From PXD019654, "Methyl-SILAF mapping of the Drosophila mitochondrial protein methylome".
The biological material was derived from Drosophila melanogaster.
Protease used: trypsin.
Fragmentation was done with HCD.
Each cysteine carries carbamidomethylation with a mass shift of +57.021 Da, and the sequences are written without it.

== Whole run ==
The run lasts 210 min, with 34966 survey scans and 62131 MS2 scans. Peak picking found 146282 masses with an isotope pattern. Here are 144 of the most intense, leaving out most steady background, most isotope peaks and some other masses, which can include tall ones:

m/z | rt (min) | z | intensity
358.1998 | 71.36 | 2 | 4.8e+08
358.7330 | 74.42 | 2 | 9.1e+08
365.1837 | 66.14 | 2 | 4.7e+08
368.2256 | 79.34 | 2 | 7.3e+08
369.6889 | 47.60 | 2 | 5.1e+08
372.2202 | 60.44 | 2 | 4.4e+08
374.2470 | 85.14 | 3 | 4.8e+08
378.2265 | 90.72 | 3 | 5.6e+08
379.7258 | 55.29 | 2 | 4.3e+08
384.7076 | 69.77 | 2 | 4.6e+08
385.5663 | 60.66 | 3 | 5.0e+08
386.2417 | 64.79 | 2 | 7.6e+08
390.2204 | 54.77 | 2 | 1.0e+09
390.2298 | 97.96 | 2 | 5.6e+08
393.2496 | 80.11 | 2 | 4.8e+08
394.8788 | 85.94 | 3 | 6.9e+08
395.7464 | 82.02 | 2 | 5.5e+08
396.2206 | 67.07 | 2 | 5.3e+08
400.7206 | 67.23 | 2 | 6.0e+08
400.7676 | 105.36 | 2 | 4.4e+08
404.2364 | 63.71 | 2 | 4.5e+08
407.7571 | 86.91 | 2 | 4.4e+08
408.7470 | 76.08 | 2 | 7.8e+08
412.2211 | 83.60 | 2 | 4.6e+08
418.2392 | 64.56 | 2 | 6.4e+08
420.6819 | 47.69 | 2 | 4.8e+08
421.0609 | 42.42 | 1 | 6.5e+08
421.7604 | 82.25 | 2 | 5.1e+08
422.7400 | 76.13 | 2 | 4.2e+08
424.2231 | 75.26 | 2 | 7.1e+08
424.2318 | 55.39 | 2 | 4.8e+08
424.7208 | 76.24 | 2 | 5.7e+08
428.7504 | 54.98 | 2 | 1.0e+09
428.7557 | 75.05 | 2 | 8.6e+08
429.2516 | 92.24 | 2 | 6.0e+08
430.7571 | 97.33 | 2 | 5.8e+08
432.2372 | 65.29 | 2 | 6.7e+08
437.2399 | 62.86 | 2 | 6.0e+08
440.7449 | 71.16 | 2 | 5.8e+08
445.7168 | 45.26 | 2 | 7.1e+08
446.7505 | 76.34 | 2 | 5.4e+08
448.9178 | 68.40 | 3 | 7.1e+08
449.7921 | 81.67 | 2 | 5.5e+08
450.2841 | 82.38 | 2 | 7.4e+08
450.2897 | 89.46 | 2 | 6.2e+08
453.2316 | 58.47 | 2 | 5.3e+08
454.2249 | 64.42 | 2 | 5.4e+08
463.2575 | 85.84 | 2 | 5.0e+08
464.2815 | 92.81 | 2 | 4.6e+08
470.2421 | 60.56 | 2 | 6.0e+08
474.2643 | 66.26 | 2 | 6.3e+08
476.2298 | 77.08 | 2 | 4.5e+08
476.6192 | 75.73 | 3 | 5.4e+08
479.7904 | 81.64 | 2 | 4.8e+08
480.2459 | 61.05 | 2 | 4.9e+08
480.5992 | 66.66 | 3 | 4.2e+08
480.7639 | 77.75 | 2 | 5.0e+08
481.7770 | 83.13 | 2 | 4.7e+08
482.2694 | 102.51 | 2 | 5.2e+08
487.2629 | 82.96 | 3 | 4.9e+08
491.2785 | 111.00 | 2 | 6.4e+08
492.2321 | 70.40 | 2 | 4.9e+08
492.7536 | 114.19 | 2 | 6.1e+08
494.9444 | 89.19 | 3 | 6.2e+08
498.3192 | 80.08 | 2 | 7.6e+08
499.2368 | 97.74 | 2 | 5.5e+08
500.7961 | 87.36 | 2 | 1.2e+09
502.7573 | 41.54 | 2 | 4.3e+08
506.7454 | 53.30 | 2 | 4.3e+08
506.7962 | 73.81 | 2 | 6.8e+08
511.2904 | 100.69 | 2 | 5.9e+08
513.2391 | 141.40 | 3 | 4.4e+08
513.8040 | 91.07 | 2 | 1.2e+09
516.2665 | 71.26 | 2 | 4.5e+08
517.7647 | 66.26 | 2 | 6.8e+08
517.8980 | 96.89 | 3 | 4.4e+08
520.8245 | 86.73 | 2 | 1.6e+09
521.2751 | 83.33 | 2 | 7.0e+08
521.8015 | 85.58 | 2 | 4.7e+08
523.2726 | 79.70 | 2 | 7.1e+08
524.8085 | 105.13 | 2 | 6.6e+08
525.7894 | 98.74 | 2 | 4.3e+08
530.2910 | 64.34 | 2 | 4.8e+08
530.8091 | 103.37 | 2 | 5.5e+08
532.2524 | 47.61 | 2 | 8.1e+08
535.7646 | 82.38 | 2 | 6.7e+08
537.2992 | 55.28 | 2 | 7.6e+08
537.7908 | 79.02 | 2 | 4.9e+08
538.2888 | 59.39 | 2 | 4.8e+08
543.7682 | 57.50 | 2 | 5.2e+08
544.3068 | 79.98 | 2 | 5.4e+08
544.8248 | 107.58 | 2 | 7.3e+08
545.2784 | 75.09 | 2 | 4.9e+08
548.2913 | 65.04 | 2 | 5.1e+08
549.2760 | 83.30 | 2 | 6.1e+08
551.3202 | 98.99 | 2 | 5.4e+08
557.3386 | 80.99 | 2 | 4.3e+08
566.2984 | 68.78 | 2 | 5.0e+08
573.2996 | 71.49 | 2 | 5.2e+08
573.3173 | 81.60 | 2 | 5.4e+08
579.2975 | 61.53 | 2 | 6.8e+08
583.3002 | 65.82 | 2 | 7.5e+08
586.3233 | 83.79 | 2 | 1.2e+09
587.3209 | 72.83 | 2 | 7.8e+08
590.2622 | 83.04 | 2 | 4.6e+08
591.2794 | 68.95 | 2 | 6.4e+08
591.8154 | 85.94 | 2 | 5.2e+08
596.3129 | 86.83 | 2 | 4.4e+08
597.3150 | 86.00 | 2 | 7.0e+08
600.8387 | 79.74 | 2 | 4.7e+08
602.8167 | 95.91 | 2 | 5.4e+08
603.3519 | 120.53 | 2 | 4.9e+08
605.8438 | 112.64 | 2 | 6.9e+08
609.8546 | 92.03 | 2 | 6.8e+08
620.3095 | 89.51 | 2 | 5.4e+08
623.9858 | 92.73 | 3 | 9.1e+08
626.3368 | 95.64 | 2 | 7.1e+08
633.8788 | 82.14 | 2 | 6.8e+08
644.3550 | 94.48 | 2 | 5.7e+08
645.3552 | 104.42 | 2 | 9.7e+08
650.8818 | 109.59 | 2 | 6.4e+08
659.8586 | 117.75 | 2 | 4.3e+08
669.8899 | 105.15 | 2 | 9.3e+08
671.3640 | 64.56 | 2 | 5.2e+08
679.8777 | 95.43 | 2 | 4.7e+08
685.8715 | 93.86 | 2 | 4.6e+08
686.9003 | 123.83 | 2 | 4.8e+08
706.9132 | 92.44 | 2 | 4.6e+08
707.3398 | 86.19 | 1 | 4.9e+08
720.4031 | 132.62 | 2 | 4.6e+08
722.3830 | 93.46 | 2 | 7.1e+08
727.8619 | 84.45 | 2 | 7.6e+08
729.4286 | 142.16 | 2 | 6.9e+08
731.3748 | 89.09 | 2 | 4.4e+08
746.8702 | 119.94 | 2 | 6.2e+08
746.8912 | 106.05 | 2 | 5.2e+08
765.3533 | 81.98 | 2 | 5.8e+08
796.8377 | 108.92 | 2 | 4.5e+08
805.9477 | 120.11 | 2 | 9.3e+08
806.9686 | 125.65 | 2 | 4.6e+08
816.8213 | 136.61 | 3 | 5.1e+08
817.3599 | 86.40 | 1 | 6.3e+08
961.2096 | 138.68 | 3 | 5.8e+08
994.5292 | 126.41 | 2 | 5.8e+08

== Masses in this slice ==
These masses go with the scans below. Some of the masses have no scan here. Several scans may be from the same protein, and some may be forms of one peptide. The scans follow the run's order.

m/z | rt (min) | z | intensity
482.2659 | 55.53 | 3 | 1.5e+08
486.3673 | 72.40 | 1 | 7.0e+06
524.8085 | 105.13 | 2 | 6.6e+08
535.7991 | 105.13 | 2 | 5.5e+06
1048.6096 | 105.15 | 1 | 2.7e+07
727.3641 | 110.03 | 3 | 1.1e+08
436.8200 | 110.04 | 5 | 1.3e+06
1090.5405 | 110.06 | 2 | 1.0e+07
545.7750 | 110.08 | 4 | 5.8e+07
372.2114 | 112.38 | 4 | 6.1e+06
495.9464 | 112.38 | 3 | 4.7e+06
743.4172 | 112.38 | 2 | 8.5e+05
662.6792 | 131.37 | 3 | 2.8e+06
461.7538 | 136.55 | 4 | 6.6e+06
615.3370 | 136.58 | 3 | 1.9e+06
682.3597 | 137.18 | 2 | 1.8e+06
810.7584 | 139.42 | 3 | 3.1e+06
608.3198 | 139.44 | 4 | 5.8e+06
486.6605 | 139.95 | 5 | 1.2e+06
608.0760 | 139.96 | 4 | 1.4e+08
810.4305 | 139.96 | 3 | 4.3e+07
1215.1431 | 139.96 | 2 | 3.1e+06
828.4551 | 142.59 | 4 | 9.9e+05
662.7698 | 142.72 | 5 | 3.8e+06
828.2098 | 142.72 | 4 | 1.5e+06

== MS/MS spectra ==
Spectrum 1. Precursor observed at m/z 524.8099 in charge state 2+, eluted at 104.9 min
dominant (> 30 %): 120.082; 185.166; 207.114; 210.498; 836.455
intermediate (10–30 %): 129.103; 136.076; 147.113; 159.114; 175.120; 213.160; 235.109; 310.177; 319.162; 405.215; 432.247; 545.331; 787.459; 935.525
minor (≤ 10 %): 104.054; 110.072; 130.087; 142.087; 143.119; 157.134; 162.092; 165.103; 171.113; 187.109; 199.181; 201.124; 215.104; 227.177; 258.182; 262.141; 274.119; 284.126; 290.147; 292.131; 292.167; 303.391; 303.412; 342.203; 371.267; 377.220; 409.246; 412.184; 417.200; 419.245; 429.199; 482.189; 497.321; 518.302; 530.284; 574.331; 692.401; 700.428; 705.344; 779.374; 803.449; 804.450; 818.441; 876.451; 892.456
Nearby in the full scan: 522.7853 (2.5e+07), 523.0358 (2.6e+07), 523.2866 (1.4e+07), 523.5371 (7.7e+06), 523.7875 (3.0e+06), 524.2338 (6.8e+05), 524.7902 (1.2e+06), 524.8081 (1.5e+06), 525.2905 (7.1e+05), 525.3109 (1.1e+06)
Fragment assignments: 120.082 F immonium, 129.103 y1-H2O, 130.087 y1-NH3, 143.119 internal-IG-CO, 147.113 y1, 171.113 internal-IG, 185.166 a2, 199.181 internal-LI-CO, 207.114 internal-SF-CO, 213.160 b2, 227.177 internal-LI, 235.109 internal-SF, 262.141 y2, 274.119 internal-GSF-H2O, 292.131 internal-GSF, 319.162 y3, 405.215 internal-GSFL, 432.247 y4, 545.331 y5, 692.401 y6, 818.441 y8-H2O, 836.455 y8, 935.525 y9
Best hit: IVGSFLIGDK
Est. probability: 0.99
Other contenders: none
Source protein: GM14349p (anon-WO0153538.36, Q9VAC1)

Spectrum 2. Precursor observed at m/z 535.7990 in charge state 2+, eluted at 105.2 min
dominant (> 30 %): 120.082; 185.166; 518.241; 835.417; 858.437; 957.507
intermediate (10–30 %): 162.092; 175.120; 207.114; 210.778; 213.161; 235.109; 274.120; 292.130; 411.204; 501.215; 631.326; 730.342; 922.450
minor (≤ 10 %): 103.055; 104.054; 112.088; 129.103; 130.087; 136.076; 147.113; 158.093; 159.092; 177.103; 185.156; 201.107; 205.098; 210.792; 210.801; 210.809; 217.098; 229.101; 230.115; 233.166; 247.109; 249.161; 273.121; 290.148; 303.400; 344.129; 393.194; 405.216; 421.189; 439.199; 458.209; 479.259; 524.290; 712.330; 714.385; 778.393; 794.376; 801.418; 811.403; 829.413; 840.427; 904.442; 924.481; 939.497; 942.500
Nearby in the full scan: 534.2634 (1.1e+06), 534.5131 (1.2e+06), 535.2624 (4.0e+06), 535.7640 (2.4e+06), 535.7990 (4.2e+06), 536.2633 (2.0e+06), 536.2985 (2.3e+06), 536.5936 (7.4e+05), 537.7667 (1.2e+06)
Compared with scan 1, this peptide measures about 21.98 Da heavier. Shared peaks include scan 1's b2 and y1. Shifted by that mass: scan 1's y6 to 714.385, y8 to 858.437, y9 to 957.507.
Fragment assignments: 120.082 F immonium, 129.103 y1-H2O, 130.087 y1-NH3, 147.113 y1, 185.166 a2, 213.161 b2, 274.120 internal-GSF-H2O, 292.130 internal-GSF, 405.216 internal-GSFL, 479.259 y9^2, 714.385 y6, 801.418 y7, 840.427 y8-H2O, 858.437 y8, 924.481 b9, 939.497 y9-H2O, 957.507 y9
Best hit: IVGSFLIGDK + a sodium ion in place of a proton (+21.982 Da) (site open)
Est. probability: 0.90
Other contenders: none
Source protein: GM14349p (anon-WO0153538.36, Q9VAC1)

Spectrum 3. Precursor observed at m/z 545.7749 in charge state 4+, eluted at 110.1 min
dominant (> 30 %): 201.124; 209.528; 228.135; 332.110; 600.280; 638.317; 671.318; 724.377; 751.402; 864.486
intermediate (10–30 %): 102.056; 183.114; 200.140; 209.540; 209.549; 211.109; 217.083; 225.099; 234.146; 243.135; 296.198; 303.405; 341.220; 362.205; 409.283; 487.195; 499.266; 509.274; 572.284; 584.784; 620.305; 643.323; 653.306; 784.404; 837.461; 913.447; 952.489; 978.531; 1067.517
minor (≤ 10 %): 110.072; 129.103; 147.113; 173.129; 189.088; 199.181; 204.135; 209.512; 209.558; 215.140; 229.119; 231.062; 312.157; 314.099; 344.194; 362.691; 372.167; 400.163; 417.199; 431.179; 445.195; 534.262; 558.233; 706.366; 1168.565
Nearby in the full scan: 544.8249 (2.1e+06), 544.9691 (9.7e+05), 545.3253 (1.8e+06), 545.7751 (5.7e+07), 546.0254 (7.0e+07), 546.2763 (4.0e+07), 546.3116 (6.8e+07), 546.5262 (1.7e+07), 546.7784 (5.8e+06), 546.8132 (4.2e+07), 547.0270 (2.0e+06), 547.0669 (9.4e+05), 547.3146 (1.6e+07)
Fragment assignments: 102.056 E immonium, 110.072 H immonium, 129.103 y1-H2O, 147.113 y1, 204.135 y2, 225.099 b2, 314.099 internal-TDD-H2O, 332.110 internal-TDD, 344.194 y4-H2O, 362.205 y4, 362.691 y7^2, 372.167 b3, 400.163 internal-HFD, 431.179 internal-VTDD, 445.195 internal-EVTD, 487.195 b4, 499.266 y5, 534.262 y10^2, 572.284 a5, 584.784 y11^2, 600.280 b5, 643.323 a6, 653.306 b6-H2O, 671.318 b6, 706.366 y7-H2O, 724.377 y7, 784.404 b7, 837.461 y8, 913.447 b8, 952.489 y9, 1067.517 y10, 1168.565 y11
Best hit: SHFDLAIEVTDDLPQHGTGK
Est. probability: 0.99
Other contenders: none
Source protein: GM14349p (anon-WO0153538.36, Q9VAC1)

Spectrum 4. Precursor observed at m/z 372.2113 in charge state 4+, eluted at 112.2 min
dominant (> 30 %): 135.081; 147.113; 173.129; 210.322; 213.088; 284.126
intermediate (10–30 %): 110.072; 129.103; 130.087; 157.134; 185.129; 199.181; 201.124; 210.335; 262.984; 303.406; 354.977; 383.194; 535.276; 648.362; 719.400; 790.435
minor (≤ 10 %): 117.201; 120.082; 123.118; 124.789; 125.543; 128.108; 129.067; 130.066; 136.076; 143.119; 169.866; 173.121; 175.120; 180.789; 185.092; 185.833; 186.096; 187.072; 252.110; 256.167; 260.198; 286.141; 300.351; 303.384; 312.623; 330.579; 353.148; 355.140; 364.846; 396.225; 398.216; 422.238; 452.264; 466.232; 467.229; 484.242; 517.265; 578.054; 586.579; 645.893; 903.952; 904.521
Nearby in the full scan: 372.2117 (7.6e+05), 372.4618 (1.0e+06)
Fragment assignments: 110.072 H immonium, 129.103 y1-H2O, 130.087 y1-NH3, 147.113 y1, 173.129 a2, 201.124 b2, 256.167 internal-LAA, 284.126 internal-PDA, 286.141 internal-DAV, 383.194 internal-PDAV, 398.216 y3, 452.264 y8^2, 466.232 b5-H2O, 484.242 b5, 517.265 y4-H2O, 535.276 y4, 648.362 y5, 719.400 y6, 790.435 y7
Best hit: SIPDAVLAALHNHK
Est. probability: 0.99
Other contenders: none
Source protein: GM14349p (anon-WO0153538.36, Q9VAC1)

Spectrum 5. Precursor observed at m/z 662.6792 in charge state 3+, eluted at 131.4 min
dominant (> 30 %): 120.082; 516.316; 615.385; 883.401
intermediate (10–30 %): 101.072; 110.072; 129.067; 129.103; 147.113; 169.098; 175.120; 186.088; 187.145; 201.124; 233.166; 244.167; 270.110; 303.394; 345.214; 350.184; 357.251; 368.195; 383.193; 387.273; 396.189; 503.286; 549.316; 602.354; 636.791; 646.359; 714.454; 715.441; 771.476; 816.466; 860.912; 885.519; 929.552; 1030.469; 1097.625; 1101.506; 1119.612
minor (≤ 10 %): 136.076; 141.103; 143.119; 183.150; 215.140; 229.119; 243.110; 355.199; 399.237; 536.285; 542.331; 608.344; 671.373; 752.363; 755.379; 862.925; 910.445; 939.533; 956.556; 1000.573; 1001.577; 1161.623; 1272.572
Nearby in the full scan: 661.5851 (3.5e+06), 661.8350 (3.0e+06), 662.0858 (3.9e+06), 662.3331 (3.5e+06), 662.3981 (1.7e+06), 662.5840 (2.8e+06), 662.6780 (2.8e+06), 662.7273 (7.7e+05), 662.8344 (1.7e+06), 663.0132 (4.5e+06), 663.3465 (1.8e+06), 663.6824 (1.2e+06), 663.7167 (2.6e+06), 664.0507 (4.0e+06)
Fragment assignments: 110.072 H immonium, 120.082 F immonium, 175.120 y1, 186.088 internal-AN, 201.124 a2, 229.119 b2, 243.110 internal-ANG, 387.273 y3, 516.316 y4, 536.285 b5, 615.385 y5, 636.791 b12^2, 714.454 y6, 752.363 b7, 771.476 y7, 883.401 b8, 885.519 y8, 939.533 y9-NH3, 956.556 y9, 1030.469 b9, 1101.506 b10, 1272.572 b12
Best hit: DLGIHSEMFANGVVELVR
Est. probability: 0.99
Other contenders: none
Source protein: GM14349p (anon-WO0153538.36, Q9VAC1)

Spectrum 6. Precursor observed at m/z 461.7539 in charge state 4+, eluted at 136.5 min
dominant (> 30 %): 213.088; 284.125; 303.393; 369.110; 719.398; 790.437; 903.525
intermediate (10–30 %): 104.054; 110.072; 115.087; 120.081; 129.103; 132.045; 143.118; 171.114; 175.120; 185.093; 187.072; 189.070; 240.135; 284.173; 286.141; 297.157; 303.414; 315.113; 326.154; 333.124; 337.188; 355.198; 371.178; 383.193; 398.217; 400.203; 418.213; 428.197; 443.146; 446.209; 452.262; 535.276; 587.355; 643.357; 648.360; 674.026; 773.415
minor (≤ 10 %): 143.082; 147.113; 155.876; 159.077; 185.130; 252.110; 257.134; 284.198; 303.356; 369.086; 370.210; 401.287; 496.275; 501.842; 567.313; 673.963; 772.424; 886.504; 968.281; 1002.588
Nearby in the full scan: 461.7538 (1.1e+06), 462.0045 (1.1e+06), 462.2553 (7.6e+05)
Compared with scan 4, this peptide measures about 358.17 Da heavier. The peaks in common include that scan's y1, y3, y4, y5, y6, y7 and y8^2.
Fragment assignments: 104.054 M immonium, 110.072 H immonium, 129.103 y1-H2O, 147.113 y1, 189.070 b2, 284.125 internal-PDA, 284.173 y2, 284.198 internal-AVL, 286.141 internal-DAV, 355.198 internal-GSIP, 383.193 internal-PDAV, 398.217 y3, 418.213 a5, 428.197 b5-H2O, 446.209 b5, 452.262 y8^2, 496.275 internal-PDAVL, 535.276 y4, 567.313 internal-PDAVLA, 643.357 y12^2, 648.360 y5, 719.398 y6, 773.415 y7-NH3, 790.437 y7, 903.525 y8, 1002.588 y9
Best hit: MGIGSIPDAVLAALHNHK
Est. probability: 0.99
Other contenders: none
Source protein: GM14349p (anon-WO0153538.36, Q9VAC1)

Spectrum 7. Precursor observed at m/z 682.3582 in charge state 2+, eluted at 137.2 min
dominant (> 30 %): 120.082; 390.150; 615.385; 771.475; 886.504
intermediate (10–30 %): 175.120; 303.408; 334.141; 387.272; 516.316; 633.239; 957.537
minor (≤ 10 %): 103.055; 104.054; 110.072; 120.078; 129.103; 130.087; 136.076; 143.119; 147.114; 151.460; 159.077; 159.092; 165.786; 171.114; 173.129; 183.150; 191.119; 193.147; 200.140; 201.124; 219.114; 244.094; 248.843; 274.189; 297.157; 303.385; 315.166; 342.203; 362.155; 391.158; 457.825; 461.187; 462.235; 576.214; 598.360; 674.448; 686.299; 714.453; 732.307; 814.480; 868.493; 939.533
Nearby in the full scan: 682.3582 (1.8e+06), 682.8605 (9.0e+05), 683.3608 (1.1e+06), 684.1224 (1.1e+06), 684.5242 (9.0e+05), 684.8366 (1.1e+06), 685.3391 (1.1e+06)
Compared with scan 5, the neutral mass is about 622.31 Da lighter. Shared peaks include scan 5's y1, y3, y4, y5, y6 and y7.
Fragment assignments: 104.054 M immonium, 120.082 F immonium, 175.120 y1, 191.119 internal-FA-CO, 219.114 internal-FA, 274.189 y2, 342.203 internal-VEL, 387.272 y3, 390.150 b3-H2O, 461.187 b4-H2O, 516.316 y4, 576.214 b5-NH3, 598.360 y5-NH3, 615.385 y5, 633.239 b6-NH3, 714.453 y6, 732.307 b7-NH3, 771.475 y7, 868.493 y8-NH3, 939.533 y9-NH3
Best hit: EMFANGVVELVR
Est. probability: 0.99
Other contenders: none
Source protein: GM14349p (anon-WO0153538.36, Q9VAC1)

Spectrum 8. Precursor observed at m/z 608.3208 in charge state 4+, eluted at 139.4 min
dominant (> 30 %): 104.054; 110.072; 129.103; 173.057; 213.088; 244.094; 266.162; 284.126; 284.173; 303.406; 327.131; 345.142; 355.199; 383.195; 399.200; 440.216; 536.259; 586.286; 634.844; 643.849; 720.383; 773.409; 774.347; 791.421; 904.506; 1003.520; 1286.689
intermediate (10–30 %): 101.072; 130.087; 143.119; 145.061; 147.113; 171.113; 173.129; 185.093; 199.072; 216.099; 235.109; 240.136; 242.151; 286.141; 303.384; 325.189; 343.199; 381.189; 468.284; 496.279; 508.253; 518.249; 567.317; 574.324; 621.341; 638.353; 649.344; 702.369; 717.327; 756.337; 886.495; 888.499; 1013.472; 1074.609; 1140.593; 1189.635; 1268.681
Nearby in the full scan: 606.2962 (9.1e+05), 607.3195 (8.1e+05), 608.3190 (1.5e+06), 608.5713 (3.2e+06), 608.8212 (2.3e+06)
Fragment assignments: 101.072 Q immonium, 104.054 M immonium, 110.072 H immonium, 129.103 y1-H2O, 130.087 y1-NH3, 143.119 internal-GI-CO, 145.061 a2, 147.113 y1, 171.113 internal-GI, 173.057 b2, 185.093 internal-PD-CO, 213.088 internal-PD, 216.099 a3, 242.151 internal-LQ, 244.094 b3, 266.162 y2-H2O, 284.126 internal-PDA, 284.173 y2, 286.141 internal-DAV, 325.189 internal-TLQ-H2O, 327.131 b4-H2O, 343.199 internal-TLQ, 345.142 b4, 355.199 internal-GSIP, 381.189 y3-H2O, 383.195 internal-PDAV, 399.200 y3, 440.216 b5-H2O, 496.279 y14^3, 518.249 y4-H2O, 536.259 y4, 567.317 internal-PDAVLA, 586.286 b6, 634.844 y12-H2O^2, 643.849 y12^2, 649.344 y5, 717.327 b7, 720.383 y6, 756.337 b8-H2O, 774.347 b8, 791.421 y7, 904.506 y8, 1013.472 b11-H2O, 1074.609 y10, 1189.635 y11, 1268.681 y12-H2O, 1286.689 y12
Best hit: DGATLQMGIGSIPDAVLAALHN[Deamidated]HK
Est. probability: 0.99
Other contenders: none
Source protein: GM14349p (anon-WO0153538.36, Q9VAC1)

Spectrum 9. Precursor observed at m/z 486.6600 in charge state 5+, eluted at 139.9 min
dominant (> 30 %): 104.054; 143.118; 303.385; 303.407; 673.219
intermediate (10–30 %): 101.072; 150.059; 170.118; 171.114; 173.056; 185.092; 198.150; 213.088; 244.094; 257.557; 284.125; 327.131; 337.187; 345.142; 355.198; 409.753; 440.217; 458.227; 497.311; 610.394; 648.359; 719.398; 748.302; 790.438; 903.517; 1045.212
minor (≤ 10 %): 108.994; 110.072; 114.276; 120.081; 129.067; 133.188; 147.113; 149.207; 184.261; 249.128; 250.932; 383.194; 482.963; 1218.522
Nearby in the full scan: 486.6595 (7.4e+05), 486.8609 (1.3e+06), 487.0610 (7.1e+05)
Against scan 8, the neutral mass is about 0.99 Da lighter. Shared peaks include scan 8's b2, b3, b4 and y1. Shifted by that mass: that scan's y5 to 648.359, y6 to 719.398, y7 to 790.438, y8 to 903.517.
Fragment assignments: 101.072 Q immonium, 104.054 M immonium, 110.072 H immonium, 147.113 y1, 173.056 b2, 244.094 b3, 284.125 internal-PDA, 327.131 b4-H2O, 345.142 b4, 355.198 internal-GSIP, 383.194 internal-PDAV, 440.217 b5-H2O, 458.227 b5, 648.359 y5, 719.398 y6, 790.438 y7, 903.517 y8
Best hit: DGATLQMGIGSIPDAVLAALHNHK
Est. probability: 0.90
Other contenders: none
Source protein: GM14349p (anon-WO0153538.36, Q9VAC1)

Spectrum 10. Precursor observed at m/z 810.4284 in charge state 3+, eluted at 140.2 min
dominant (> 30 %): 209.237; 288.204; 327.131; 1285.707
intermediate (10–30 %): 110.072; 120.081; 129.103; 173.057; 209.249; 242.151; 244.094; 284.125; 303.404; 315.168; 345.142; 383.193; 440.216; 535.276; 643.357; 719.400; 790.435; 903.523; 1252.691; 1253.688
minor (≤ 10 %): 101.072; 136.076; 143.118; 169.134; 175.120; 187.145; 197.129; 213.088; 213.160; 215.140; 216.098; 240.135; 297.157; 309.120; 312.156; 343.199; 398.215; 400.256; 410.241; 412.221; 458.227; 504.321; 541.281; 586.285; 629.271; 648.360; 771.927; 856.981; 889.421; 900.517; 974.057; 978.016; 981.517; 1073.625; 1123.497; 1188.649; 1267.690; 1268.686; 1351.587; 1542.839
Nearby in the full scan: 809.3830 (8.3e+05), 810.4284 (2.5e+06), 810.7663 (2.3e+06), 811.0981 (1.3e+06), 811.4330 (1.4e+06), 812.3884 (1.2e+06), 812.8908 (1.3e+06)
Same neutral mass as scan 9, in a different charge state and at about the same time. The peaks in common include scan 9's b2, b3, b4, b5, y5, y6, y7 and y8.
Fragment assignments: 101.072 Q immonium, 110.072 H immonium, 129.103 y1-H2O, 173.057 b2, 187.145 internal-TL-CO, 197.129 internal-TL-H2O, 213.088 internal-PD, 213.160 internal-VL, 215.140 internal-TL, 216.098 a3, 242.151 internal-LQ, 244.094 b3, 284.125 internal-PDA, 315.168 internal-GIGS, 327.131 b4-H2O, 343.199 internal-TLQ, 345.142 b4, 383.193 internal-PDAV, 398.215 y3, 440.216 b5-H2O, 458.227 b5, 535.276 y4, 586.285 b6, 643.357 y12^2, 648.360 y5, 719.400 y6, 771.927 y15^2, 790.435 y7, 856.981 y17^2, 903.523 y8, 978.016 y19-NH3^2, 1073.625 y10, 1188.649 y11, 1267.690 y12-H2O, 1268.686 y12-NH3, 1285.707 y12, 1542.839 y15
Best hit: DGATLQMGIGSIPDAVLAALHNHK
Est. probability: 0.99
Other contenders: none
Source protein: GM14349p (anon-WO0153538.36, Q9VAC1)

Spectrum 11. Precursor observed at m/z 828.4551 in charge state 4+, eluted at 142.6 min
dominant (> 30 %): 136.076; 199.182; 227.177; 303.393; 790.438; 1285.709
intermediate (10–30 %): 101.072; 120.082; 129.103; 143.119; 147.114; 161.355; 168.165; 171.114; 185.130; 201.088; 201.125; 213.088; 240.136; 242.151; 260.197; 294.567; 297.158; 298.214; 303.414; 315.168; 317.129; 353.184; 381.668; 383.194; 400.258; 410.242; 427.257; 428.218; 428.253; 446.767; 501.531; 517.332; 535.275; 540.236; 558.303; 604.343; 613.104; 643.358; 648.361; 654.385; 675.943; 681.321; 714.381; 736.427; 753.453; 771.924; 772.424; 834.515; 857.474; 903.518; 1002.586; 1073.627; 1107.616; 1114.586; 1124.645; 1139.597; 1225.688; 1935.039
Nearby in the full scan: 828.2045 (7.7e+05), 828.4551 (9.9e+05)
Relative to scan 8, this peptide measures about 880.54 Da heavier. Recurring here: scan 8's y1. Shifted by that mass: that scan's b3 to 1124.645 (b11 here), b4 to 1225.688 (b12 here).
Fragment assignments: 129.103 y1-H2O, 143.119 internal-GI-CO, 147.114 y1, 171.114 internal-GI, 185.130 internal-IA, 199.182 a2, 201.088 internal-AE, 201.125 internal-SI, 213.088 internal-PD, 227.177 b2, 298.214 b3, 315.168 internal-GIGS, 383.194 internal-PDAV, 427.257 b4, 428.218 internal-IAEN, 535.275 y4, 604.343 b12-H2O^2, 643.358 y12^2, 648.361 y5, 654.385 b6, 736.427 b7-NH3, 753.453 b7, 771.924 y15^2, 772.424 y23^3, 790.438 y7, 903.518 y8, 1002.586 y9, 1073.627 y10, 1107.616 b11-NH3, 1124.645 b11, 1225.688 b12, 1285.709 y12
Best hit: LIAENLVKDGATLQ[Deamidated]MGIGSIPDAVLAALHNHK
Est. probability: 0.55
Other contenders: LIAENLVKDGATLQMGIGSIPDAVLAALHNHK as its M+1 isotope, probability 0.35
Source protein: GM14349p (anon-WO0153538.36, Q9VAC1)

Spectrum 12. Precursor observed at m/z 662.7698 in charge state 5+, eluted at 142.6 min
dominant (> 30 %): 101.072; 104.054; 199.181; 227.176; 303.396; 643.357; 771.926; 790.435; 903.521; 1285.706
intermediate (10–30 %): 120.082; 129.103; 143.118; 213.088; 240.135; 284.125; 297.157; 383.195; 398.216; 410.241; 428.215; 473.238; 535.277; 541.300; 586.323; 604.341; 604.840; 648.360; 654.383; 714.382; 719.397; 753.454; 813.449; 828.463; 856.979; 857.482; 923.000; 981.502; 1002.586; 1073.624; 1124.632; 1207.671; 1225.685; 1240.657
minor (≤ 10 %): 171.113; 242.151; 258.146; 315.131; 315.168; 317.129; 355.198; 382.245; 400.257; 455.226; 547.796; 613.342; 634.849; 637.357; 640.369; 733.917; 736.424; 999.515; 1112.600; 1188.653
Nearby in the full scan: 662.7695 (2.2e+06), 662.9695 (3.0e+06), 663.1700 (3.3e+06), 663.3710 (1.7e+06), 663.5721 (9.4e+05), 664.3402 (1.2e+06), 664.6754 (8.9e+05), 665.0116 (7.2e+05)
Compared with scan 9, the neutral mass is about 880.55 Da heavier. Shared peaks include scan 9's y5, y6, y7 and y8. Moved by the same mass: scan 9's b3 to 1124.632 (b11 here), b4 to 1225.685 (b12 here).
Fragment assignments: 101.072 Q immonium, 104.054 M immonium, 129.103 y1-H2O, 143.118 internal-GI-CO, 171.113 internal-GI, 199.181 a2, 213.088 internal-PD, 227.176 b2, 240.135 internal-IGS-H2O, 242.151 internal-LQ, 258.146 internal-IGS, 284.125 internal-PDA, 315.131 internal-AEN, 315.168 internal-GIGS, 317.129 internal-QMG, 355.198 internal-GSIP, 383.195 internal-PDAV, 398.216 y3, 428.215 internal-IAEN, 535.277 y4, 541.300 b5, 586.323 y11-NH3^2, 604.341 b12-H2O^2, 604.840 b12-H2O^2 iso1, 613.342 b12^2, 634.849 y12-NH3^2, 637.357 b6-NH3, 643.357 y12^2, 648.360 y5, 654.383 b6, 719.397 y6, 733.917 b14^2, 736.424 b7-NH3, 753.454 b7, 771.926 y15^2, 790.435 y7, 828.463 y16^2, 856.979 y17^2, 857.482 y17^2 iso1, 903.521 y8, 1002.586 y9, 1073.624 y10, 1124.632 b11, 1188.653 y11, 1207.671 b12-H2O, 1225.685 b12, 1285.706 y12
Best hit: LIAENLVKDGATLQMGIGSIPDAVLAALHNHK
Est. probability: 0.99
Other contenders: none
Source protein: GM14349p (anon-WO0153538.36, Q9VAC1)

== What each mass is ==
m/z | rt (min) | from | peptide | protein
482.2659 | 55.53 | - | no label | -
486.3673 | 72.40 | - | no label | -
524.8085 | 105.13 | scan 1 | IVGSFLIGDK | GM14349p (Q9VAC1)
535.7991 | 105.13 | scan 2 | IVGSFLIGDK with a sodium ion in place of a proton (+21.982 Da); the site is not settled | GM14349p (Q9VAC1)
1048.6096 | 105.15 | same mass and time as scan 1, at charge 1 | IVGSFLIGDK | GM14349p (Q9VAC1)
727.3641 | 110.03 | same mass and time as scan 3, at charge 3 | SHFDLAIEVTDDLPQHGTGK | GM14349p (Q9VAC1)
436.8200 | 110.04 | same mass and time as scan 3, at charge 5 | SHFDLAIEVTDDLPQHGTGK | GM14349p (Q9VAC1)
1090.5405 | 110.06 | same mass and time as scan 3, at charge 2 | SHFDLAIEVTDDLPQHGTGK | GM14349p (Q9VAC1)
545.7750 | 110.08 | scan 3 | SHFDLAIEVTDDLPQHGTGK | GM14349p (Q9VAC1)
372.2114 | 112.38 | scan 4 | SIPDAVLAALHNHK | GM14349p (Q9VAC1)
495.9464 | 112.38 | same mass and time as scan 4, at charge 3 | SIPDAVLAALHNHK | GM14349p (Q9VAC1)
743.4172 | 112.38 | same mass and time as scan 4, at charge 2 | SIPDAVLAALHNHK | GM14349p (Q9VAC1)
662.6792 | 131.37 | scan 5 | DLGIHSEMFANGVVELVR | GM14349p (Q9VAC1)
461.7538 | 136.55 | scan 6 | MGIGSIPDAVLAALHNHK | GM14349p (Q9VAC1)
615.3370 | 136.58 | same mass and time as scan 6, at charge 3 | MGIGSIPDAVLAALHNHK | GM14349p (Q9VAC1)
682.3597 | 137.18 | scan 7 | EMFANGVVELVR | GM14349p (Q9VAC1)
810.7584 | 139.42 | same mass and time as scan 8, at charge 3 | DGATLQMGIGSIPDAVLAALHN[Deamidated]HK | GM14349p (Q9VAC1)
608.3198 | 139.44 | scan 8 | DGATLQMGIGSIPDAVLAALHN[Deamidated]HK | GM14349p (Q9VAC1)
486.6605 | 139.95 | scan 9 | DGATLQMGIGSIPDAVLAALHNHK | GM14349p (Q9VAC1)
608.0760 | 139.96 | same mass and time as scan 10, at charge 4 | DGATLQMGIGSIPDAVLAALHNHK | GM14349p (Q9VAC1)
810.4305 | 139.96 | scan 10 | DGATLQMGIGSIPDAVLAALHNHK | GM14349p (Q9VAC1)
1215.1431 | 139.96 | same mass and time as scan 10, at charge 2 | DGATLQMGIGSIPDAVLAALHNHK | GM14349p (Q9VAC1)
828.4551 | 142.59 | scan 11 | LIAENLVKDGATLQ[Deamidated]MGIGSIPDAVLAALHNHK (uncertain) | GM14349p (Q9VAC1)
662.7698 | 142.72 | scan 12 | LIAENLVKDGATLQMGIGSIPDAVLAALHNHK | GM14349p (Q9VAC1)
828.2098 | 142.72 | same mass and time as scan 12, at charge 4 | LIAENLVKDGATLQMGIGSIPDAVLAALHNHK | GM14349p (Q9VAC1)

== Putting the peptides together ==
- Scans 1, 2, 3, 4, 5, 6, 7, 8, 9, 10, 11 and 12: 8 peptides of GM14349p (anon-WO0153538.36, Q9VAC1). These scans cover residues 210-229, 240-289 and 305-314 of its 477 residues.